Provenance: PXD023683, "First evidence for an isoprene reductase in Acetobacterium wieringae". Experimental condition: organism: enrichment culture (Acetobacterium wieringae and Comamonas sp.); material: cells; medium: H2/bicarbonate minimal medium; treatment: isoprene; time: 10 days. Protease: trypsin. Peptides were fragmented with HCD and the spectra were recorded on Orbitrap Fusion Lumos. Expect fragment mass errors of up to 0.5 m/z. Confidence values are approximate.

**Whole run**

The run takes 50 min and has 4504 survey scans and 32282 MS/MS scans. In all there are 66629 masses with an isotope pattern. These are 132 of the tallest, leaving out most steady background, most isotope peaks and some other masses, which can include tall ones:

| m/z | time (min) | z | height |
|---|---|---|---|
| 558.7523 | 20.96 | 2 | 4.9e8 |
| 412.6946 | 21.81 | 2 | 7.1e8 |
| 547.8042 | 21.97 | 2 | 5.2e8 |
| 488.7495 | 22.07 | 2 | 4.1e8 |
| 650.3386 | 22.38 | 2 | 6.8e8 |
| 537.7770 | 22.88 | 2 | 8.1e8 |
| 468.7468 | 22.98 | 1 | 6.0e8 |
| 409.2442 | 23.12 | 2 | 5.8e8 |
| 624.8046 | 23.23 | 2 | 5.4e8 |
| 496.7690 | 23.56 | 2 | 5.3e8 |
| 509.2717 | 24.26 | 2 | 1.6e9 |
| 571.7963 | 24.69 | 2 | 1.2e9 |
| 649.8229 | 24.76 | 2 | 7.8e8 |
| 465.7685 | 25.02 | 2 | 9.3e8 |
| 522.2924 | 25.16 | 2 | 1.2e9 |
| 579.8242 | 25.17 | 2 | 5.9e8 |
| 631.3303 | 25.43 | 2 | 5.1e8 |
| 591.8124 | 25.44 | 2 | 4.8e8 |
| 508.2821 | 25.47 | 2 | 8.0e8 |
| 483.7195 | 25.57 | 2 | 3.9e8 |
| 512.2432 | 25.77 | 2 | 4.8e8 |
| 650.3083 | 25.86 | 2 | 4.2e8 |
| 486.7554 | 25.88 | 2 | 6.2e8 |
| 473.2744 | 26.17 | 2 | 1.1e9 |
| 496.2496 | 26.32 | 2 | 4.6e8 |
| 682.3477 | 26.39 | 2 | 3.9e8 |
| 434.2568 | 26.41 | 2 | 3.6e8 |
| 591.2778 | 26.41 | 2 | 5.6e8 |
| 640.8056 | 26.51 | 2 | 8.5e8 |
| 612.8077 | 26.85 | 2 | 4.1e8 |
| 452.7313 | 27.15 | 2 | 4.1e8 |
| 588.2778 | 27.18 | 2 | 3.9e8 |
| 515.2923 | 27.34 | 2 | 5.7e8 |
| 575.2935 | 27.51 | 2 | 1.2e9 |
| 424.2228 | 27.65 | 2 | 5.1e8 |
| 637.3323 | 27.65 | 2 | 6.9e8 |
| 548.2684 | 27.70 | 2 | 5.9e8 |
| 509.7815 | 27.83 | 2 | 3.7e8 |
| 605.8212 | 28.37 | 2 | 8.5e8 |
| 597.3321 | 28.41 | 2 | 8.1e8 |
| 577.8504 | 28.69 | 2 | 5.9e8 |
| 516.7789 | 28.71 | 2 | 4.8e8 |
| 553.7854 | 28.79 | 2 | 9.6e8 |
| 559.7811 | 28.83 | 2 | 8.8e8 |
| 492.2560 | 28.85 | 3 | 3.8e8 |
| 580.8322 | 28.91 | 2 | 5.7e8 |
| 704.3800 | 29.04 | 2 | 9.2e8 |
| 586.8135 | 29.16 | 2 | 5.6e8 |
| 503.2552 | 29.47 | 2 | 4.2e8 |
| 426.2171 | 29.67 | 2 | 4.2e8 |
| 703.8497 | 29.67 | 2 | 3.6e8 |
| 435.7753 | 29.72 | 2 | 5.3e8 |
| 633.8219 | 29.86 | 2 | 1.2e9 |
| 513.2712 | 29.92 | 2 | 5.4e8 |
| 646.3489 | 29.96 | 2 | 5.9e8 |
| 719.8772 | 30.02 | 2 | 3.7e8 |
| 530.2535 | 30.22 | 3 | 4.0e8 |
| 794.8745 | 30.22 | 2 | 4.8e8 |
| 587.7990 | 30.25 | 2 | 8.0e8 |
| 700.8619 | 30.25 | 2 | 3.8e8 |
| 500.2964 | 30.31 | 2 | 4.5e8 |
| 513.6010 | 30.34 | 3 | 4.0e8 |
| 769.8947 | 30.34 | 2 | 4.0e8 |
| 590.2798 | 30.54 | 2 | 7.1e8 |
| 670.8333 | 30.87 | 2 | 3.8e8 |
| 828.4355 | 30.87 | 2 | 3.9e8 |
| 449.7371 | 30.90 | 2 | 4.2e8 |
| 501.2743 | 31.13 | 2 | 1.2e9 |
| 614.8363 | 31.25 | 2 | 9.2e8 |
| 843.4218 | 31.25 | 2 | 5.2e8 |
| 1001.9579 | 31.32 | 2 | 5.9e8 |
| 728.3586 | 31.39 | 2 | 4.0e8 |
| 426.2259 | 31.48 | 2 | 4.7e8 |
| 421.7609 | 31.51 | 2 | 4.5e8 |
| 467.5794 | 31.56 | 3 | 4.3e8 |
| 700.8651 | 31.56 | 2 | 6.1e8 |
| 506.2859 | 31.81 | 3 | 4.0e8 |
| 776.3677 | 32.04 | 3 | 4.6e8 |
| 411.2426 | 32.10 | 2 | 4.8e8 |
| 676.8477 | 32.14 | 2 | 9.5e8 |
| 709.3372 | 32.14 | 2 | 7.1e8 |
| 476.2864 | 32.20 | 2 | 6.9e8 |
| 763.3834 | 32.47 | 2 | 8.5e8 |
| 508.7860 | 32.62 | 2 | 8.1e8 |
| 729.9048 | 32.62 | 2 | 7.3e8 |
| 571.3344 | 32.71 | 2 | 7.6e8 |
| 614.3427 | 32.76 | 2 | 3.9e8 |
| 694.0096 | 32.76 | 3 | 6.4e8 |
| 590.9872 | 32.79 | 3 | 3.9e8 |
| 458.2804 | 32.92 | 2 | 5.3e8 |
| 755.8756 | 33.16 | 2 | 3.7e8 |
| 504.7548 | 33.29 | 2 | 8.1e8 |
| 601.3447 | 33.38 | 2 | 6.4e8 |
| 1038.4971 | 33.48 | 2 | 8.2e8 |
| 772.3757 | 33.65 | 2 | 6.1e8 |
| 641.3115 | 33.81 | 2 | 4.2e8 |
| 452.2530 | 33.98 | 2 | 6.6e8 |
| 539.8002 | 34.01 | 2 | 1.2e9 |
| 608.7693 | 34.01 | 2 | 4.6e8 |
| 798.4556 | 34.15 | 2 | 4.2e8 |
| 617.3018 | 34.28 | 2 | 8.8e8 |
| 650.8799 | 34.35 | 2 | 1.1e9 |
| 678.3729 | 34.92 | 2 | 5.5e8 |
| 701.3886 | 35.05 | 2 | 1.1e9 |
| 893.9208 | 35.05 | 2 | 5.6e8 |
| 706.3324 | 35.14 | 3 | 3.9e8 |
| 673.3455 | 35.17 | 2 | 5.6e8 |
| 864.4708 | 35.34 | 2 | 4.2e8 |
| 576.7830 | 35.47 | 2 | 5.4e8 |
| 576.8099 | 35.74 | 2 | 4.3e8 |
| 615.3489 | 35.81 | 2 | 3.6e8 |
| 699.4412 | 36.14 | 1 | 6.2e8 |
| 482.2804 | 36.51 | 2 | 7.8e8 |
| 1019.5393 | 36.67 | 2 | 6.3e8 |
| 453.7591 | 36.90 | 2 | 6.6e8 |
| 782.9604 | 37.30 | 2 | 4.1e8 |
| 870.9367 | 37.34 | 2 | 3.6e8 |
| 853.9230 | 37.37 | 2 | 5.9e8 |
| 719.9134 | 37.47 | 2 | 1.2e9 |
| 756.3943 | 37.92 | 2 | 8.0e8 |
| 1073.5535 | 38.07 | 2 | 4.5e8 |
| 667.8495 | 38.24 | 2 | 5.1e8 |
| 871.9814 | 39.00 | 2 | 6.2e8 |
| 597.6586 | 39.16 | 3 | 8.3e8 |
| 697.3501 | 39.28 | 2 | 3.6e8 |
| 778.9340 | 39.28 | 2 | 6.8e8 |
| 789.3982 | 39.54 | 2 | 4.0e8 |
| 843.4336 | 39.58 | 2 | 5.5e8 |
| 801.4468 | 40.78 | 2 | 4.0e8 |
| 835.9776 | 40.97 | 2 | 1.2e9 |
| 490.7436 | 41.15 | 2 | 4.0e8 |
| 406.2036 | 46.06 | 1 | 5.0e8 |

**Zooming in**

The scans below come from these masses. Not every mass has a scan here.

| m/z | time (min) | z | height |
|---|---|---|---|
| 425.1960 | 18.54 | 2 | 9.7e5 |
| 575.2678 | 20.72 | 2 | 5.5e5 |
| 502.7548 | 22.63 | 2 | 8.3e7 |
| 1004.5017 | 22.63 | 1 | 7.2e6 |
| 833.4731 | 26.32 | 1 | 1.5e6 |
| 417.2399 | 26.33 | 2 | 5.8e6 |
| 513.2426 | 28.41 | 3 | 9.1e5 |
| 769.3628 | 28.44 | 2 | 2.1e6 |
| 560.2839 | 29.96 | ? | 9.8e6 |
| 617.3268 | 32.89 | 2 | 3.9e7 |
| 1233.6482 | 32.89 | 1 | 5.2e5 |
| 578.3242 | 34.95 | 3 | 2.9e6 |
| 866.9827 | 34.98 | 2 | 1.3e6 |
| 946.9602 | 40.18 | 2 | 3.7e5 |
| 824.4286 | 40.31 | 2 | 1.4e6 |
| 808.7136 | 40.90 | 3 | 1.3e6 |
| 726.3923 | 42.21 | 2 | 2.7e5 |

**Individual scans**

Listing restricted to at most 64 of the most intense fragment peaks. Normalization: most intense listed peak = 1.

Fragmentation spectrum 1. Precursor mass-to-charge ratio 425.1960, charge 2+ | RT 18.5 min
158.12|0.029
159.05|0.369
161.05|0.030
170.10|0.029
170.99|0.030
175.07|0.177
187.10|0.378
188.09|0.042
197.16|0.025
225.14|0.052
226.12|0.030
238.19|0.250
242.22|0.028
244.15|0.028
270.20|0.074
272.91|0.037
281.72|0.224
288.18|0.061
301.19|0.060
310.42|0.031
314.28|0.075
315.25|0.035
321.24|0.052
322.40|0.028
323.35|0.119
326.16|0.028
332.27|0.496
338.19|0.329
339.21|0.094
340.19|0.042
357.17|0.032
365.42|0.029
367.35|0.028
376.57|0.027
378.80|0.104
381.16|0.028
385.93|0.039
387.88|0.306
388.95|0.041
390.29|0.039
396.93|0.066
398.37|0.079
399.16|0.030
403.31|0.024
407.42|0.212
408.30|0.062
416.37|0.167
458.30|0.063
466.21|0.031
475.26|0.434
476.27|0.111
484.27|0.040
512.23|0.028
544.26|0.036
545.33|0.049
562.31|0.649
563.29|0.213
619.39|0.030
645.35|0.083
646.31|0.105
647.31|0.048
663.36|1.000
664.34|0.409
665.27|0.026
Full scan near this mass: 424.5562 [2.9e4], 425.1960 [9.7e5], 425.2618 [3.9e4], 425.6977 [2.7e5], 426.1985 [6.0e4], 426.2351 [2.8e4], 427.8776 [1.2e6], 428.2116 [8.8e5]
Candidate sequences:
1. GETSHYR, probability 99%
Peak identities:
y1-NH3	158.12
a2	159.05
y1	175.07
b2	187.10
b3-H2O	270.20
y4²⁺	281.72
b3	288.18
y5-H2O²⁺	323.35
y5²⁺	332.27
y2	338.19
b4-H2O	357.17
precursor-H2O²⁺	416.37
y3	475.26
y3 isotope	476.27
b5	512.23
y4-H2O	544.26
y4	562.31
y4 isotope	563.29
y5-H2O	645.35
y5-NH3	646.31
y5	663.36
y5 isotope	664.34

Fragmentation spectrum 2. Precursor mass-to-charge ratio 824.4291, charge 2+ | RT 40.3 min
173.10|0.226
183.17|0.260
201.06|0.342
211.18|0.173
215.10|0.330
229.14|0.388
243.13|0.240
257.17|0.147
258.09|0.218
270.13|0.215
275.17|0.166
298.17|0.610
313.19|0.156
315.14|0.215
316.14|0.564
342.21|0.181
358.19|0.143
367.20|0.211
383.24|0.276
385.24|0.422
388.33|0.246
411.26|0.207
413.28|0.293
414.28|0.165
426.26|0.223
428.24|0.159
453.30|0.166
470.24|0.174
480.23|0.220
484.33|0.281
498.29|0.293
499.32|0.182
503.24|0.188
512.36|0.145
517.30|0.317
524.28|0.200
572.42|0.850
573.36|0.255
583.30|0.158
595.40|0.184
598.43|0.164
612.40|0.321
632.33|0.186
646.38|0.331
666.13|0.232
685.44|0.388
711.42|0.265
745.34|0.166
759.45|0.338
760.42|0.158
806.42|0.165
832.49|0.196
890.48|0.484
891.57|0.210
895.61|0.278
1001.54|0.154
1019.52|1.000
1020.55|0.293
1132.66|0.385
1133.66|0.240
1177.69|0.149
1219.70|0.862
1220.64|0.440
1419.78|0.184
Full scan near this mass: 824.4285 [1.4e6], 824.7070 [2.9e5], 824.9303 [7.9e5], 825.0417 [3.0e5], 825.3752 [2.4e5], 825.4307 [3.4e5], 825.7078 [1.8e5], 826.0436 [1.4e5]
Candidate sequences:
1. IDSLSIEMLEEIQK, probability 99%
Peak identities:
a2	201.06
b2-H2O	211.18
b2	229.14
y2-H2O	257.17
y2-NH3	258.09
y2	275.17
b3-H2O	298.17
b3	316.14
y3	388.33
b4-H2O	411.26
b5-H2O	498.29
y4	517.30
y5	646.38
y6	759.45
y6 isotope	760.42
y7	890.48
y7 isotope	891.57
y8-H2O	1001.54
y8	1019.52
y8 isotope	1020.55
y9	1132.66
y9 isotope	1133.66
y10	1219.70
y10 isotope	1220.64
y12	1419.78

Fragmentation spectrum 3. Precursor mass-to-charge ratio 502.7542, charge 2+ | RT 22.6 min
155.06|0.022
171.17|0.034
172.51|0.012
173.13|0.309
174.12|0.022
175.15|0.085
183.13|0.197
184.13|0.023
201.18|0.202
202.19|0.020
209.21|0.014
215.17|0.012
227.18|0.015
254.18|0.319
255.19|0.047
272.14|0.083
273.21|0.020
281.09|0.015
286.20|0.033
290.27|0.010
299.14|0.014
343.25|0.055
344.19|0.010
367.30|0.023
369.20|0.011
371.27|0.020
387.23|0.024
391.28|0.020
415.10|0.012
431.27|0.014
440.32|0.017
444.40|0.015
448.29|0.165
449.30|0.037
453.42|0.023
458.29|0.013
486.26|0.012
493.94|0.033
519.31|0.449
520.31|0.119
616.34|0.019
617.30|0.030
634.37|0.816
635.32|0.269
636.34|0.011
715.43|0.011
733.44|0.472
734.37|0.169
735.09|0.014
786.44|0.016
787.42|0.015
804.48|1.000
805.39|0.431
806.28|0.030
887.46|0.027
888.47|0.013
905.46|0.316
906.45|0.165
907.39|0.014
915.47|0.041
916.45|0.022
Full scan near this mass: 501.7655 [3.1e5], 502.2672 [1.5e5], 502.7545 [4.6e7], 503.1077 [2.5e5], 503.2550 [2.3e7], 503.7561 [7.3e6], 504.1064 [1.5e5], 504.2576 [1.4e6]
Candidate sequences:
1. VTAVDAGTDR, probability 99%
Peak identities:
a2	173.13
y1	175.15
b2-H2O	183.13
b2	201.18
b3-H2O	254.18
b3	272.14
a4	343.25
y7²⁺	367.30
b4	371.27
y4	448.29
y4 isotope	449.30
y9²⁺	453.42
precursor-H2O²⁺	493.94
y5	519.31
y5 isotope	520.31
y6-NH3	617.30
y6	634.37
y6 isotope	635.32
y7	733.44
y7 isotope	734.37
y8	804.48
y8 isotope	805.39
y9-H2O	887.46
y9	905.46
y9 isotope	906.45

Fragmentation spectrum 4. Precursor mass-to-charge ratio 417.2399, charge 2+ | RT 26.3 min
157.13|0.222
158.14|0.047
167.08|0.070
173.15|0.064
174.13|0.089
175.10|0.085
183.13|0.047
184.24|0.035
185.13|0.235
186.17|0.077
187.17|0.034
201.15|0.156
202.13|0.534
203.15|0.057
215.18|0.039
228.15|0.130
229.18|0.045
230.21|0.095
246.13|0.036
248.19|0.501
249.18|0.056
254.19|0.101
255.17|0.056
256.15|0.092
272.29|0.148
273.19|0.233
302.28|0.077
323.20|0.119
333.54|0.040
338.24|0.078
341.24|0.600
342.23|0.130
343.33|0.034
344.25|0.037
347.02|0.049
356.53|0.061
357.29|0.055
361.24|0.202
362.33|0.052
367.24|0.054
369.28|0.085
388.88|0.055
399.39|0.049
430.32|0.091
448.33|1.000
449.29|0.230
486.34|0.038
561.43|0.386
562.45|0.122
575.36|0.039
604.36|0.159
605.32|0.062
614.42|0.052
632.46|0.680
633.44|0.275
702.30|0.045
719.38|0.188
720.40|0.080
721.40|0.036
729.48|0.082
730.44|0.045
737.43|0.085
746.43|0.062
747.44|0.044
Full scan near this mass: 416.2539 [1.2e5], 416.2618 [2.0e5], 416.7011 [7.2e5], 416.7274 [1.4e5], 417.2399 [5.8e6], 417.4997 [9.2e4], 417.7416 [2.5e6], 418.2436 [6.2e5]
Candidate sequences:
1. SNAISLTK, probability 99%
Peak identities:
a2	174.13
b2-NH3	185.13
b2	202.13
y2-H2O	230.21
y2	248.19
b3-NH3	256.15
b3	273.19
y3-NH3	344.25
y3	361.24
y3 isotope	362.33
b4-NH3	369.28
y4-H2O	430.32
y4	448.33
y4 isotope	449.29
y5	561.43
y5 isotope	562.45
y6-H2O	614.42
y6	632.46
y6 isotope	633.44
y7-NH3	729.48
y7-NH3 isotope	730.44
y7	746.43

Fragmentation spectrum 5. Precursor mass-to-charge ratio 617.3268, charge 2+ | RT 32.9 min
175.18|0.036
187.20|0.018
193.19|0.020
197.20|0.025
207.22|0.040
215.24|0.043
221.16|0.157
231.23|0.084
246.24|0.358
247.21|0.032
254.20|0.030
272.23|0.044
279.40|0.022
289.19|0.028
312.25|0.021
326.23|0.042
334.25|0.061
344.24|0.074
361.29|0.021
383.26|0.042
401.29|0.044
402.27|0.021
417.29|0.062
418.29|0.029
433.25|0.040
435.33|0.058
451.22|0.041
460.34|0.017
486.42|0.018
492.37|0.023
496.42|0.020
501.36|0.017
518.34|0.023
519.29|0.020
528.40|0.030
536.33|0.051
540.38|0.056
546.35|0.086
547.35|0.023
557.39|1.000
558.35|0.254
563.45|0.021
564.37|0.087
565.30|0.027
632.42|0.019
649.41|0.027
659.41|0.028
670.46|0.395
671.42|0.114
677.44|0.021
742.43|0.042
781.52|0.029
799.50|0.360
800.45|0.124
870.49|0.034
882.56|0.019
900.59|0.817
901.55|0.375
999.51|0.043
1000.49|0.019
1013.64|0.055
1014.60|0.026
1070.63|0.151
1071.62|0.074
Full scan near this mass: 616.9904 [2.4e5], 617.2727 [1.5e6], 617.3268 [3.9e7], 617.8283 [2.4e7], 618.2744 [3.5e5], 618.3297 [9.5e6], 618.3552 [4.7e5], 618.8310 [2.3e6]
Candidate sequences:
1. YGITEIPVDAR, probability 99%
Peak identities:
y1	175.18
a2	193.19
b2	221.16
y2	246.24
b3	334.25
y3-NH3	344.24
y3	361.29
b4-H2O	417.29
b4	435.33
y4	460.34
y5-NH3	540.38
b5-H2O	546.35
b5-H2O isotope	547.35
y5	557.39
y5 isotope	558.35
b5	564.37
b5 isotope	565.30
a6	649.41
b6-H2O	659.41
y6	670.46
y6 isotope	671.42
b6	677.44
y7-H2O	781.52
y7	799.50
y7 isotope	800.45
y8-H2O	882.56
y8	900.59
y8 isotope	901.55
y9	1013.64
y9 isotope	1014.60
y10	1070.63
y10 isotope	1071.62

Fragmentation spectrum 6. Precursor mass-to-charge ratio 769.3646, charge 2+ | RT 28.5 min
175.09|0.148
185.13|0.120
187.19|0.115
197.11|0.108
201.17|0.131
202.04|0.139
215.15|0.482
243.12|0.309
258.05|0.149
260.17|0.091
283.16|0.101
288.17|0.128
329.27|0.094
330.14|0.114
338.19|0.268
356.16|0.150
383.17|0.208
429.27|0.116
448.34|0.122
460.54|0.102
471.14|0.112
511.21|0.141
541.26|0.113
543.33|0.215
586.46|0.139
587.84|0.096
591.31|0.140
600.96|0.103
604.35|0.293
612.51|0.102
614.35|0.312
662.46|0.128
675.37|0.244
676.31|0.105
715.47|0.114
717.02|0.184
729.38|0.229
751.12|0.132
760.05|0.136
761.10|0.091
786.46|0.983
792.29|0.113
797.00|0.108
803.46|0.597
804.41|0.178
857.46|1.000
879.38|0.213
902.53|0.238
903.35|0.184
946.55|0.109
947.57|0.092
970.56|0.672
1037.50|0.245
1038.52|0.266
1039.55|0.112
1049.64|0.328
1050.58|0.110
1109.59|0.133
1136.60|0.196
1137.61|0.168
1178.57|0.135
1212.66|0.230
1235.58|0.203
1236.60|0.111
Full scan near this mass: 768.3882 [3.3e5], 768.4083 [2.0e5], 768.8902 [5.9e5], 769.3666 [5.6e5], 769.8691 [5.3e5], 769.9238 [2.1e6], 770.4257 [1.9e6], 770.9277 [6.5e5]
Candidate sequences:
1. SNTGEFVQAGVSADR, probability 99%
Peak identities:
y1	175.09
b2-NH3	185.13
b2	202.04
y7²⁺	338.19
y4	448.34
b5-H2O	471.14
y6	604.35
y7	675.37
y7 isotope	676.31
y8-NH3	786.46
y8	803.46
y8 isotope	804.41
y9	902.53
y10	1049.64
y10 isotope	1050.58
y11	1178.57
y12	1235.58
y12 isotope	1236.60

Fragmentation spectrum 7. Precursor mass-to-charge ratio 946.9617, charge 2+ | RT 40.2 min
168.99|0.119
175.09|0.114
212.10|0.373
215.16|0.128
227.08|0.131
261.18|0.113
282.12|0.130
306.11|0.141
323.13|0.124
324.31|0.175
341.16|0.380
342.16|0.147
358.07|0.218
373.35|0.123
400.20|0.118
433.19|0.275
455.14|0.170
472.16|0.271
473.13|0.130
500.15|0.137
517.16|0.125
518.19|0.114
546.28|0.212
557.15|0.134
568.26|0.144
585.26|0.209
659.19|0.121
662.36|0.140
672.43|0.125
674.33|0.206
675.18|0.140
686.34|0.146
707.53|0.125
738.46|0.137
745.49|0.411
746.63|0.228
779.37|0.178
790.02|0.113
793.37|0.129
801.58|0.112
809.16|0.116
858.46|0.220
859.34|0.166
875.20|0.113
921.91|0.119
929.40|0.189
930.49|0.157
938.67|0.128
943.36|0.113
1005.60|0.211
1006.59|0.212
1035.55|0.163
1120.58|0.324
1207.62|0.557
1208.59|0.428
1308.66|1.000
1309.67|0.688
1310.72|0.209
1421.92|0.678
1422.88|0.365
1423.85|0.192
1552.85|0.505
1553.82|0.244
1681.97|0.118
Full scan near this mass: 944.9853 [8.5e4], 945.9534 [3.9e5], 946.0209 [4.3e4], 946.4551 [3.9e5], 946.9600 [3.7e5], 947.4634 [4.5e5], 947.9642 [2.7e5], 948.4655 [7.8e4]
Candidate sequences:
1. NPEMLTSDFLAQIGSNR, probability 99%
Peak identities:
y1	175.09
b2	212.10
b3-H2O	323.13
b3	341.16
y4	433.19
b4-NH3	455.14
b4	472.16
y5	546.28
b5-NH3	568.26
b5	585.26
y6	674.33
b6	686.34
y7	745.49
y7 isotope	746.63
y8	858.46
y9	1005.60
b9	1035.55
y10	1120.58
y11	1207.62
y11 isotope	1208.59
y12	1308.66
y12 isotope	1309.67
y13	1421.92
y13 isotope	1422.88
y14	1552.85
y14 isotope	1553.82
y15	1681.97

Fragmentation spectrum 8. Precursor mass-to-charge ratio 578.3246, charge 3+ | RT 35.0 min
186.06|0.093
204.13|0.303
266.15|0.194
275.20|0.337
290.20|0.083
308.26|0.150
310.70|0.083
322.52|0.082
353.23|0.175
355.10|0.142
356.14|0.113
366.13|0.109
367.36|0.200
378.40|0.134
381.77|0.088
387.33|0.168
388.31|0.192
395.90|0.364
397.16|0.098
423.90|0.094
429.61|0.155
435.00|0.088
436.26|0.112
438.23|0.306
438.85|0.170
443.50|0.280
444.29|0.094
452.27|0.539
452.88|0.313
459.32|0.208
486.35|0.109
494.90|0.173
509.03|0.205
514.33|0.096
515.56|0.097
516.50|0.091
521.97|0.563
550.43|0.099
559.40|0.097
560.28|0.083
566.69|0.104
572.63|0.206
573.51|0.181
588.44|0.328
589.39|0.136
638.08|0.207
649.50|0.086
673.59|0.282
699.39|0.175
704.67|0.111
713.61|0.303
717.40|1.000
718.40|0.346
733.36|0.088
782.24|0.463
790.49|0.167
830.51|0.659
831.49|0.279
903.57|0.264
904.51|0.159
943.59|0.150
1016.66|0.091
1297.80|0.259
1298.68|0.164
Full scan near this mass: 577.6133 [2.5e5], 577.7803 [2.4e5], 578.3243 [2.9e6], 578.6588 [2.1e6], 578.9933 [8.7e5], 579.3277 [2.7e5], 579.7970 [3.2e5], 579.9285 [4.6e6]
Candidate sequences:
1. GIHKPQELIEEALAGK, probability 99%
Peak identities:
y2	204.13
y3	275.20
b3-H2O	290.20
b3	308.26
y4	388.31
b7²⁺	395.90
b4	436.26
b8²⁺	452.27
y5	459.32
b9²⁺	509.03
y14³⁺	521.97
y15³⁺	559.40
precursor-H2O³⁺	572.63
y6	588.44
y6 isotope	589.39
b11²⁺	638.08
y12²⁺	649.50
b12²⁺	673.59
y7-H2O	699.39
y13²⁺	713.61
y7	717.40
y7 isotope	718.40
y14²⁺	782.24
b7	790.49
y8	830.51
y8 isotope	831.49
b8	903.57
b8 isotope	904.51
y9	943.59
b9	1016.66
y12	1297.80
y12 isotope	1298.68

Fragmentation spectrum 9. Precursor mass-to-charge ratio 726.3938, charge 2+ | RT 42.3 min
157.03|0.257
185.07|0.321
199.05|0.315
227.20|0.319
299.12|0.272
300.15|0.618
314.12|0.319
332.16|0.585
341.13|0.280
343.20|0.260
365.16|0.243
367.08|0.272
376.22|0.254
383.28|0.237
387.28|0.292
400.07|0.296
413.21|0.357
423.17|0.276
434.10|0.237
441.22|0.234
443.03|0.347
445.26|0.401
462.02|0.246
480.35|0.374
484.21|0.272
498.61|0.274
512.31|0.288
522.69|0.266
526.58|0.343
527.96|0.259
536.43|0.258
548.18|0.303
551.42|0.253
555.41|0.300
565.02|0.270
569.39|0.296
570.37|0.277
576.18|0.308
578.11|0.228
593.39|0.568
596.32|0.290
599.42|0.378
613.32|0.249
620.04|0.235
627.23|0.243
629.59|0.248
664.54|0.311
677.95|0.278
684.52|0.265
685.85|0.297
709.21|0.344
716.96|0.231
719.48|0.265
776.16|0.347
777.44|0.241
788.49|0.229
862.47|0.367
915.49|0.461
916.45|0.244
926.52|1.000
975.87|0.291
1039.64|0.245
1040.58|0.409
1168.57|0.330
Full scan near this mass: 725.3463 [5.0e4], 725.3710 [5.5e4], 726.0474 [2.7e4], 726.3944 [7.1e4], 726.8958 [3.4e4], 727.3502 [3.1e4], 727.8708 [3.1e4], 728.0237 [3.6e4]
Candidate sequences:
1. ALDLLSM(+15.99)VGLFEK, probability 99%
Peak identities:
b2	185.07
b3	300.15
b4	413.21
y3	423.17
y4	536.43
y5	593.39
b6	613.32
y8	926.52
y9	1039.64

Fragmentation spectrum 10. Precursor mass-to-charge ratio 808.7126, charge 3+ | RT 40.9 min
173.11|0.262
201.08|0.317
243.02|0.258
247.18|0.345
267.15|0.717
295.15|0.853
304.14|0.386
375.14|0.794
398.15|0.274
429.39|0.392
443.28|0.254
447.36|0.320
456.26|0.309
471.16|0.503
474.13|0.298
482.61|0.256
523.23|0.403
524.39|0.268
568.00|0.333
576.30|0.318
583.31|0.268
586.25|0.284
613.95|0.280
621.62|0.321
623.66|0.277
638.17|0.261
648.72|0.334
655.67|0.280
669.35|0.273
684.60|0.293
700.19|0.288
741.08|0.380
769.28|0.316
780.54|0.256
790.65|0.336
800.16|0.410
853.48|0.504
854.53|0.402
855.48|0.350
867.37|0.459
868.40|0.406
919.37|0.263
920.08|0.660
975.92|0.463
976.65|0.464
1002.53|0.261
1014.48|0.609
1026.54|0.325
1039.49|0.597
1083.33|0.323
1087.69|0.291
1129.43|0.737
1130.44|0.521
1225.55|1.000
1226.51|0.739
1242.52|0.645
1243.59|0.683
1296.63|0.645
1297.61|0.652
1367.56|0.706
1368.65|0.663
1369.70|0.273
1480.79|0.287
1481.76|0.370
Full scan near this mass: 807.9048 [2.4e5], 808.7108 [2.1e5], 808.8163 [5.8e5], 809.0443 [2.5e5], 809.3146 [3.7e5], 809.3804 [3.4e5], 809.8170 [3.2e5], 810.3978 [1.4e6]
Candidate sequences:
1. AGMDVLEEVLAAGEGEGGYEDKGK, probability 99%
Peak identities:
b4	375.14
y4	447.36
b5	474.13
y5	576.30
y13²⁺	648.72
y14²⁺ or b14-H2O²⁺	684.60
y15²⁺	741.08
y16²⁺	790.65
y8	853.48
y18²⁺	919.37
y19²⁺	975.92
y10	1039.49
y21²⁺	1083.33
y12	1225.55
y12 isotope	1226.51
y13	1296.63
y13 isotope	1297.61
y14	1367.56
y14 isotope	1368.65
y15	1480.79

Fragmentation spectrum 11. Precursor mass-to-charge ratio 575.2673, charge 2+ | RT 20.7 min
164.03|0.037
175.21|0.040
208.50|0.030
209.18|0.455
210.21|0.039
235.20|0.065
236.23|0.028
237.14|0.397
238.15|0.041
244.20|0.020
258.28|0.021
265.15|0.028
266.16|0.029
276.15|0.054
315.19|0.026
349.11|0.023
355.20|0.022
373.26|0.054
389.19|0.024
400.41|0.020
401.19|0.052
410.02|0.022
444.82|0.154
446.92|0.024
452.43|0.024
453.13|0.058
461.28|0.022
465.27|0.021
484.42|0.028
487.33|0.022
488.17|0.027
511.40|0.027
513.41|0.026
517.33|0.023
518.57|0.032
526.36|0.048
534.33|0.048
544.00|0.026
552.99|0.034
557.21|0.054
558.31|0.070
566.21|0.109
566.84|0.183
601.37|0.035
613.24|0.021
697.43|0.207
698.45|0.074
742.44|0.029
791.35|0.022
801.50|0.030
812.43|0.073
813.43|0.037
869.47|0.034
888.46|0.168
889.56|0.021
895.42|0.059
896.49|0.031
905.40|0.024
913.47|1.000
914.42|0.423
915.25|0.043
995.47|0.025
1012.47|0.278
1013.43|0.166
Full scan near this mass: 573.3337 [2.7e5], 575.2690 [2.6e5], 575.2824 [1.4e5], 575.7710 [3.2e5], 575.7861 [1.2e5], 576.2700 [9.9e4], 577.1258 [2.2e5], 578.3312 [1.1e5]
Candidate sequences:
1. HVTDYSNASR, probability 99%
Peak identities:
y1	175.21
a2	209.18
b2	237.14
y2-H2O	244.20
y3-H2O	315.19
b8²⁺	444.82
y5-NH3	517.33
y5	534.33
precursor-H2O²⁺	566.21
y6	697.43
y6 isotope	698.45
y7	812.43
y7 isotope	813.43
b8	888.46
b8 isotope	889.56
y8-H2O	895.42
y8	913.47
y8 isotope	914.42
y9-NH3	995.47
y9	1012.47
y9 isotope	1013.43

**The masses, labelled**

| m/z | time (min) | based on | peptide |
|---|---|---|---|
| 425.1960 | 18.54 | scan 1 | GETSHYR |
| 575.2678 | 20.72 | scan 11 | HVTDYSNASR |
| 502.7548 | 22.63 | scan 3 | VTAVDAGTDR |
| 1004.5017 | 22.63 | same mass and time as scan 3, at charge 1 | VTAVDAGTDR |
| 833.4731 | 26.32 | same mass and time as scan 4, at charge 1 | SNAISLTK |
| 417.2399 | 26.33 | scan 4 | SNAISLTK |
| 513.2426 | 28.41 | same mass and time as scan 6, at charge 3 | SNTGEFVQAGVSADR |
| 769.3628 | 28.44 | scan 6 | SNTGEFVQAGVSADR |
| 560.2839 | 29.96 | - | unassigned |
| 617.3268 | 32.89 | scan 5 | YGITEIPVDAR |
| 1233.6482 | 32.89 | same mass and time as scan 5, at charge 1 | YGITEIPVDAR |
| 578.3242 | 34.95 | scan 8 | GIHKPQELIEEALAGK |
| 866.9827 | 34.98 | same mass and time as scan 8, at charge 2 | GIHKPQELIEEALAGK |
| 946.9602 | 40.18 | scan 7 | NPEMLTSDFLAQIGSNR |
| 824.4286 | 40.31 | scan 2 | IDSLSIEMLEEIQK |
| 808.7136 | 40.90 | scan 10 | AGMDVLEEVLAAGEGEGGYEDKGK |
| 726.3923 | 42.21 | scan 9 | ALDLLSM(+15.99)VGLFEK |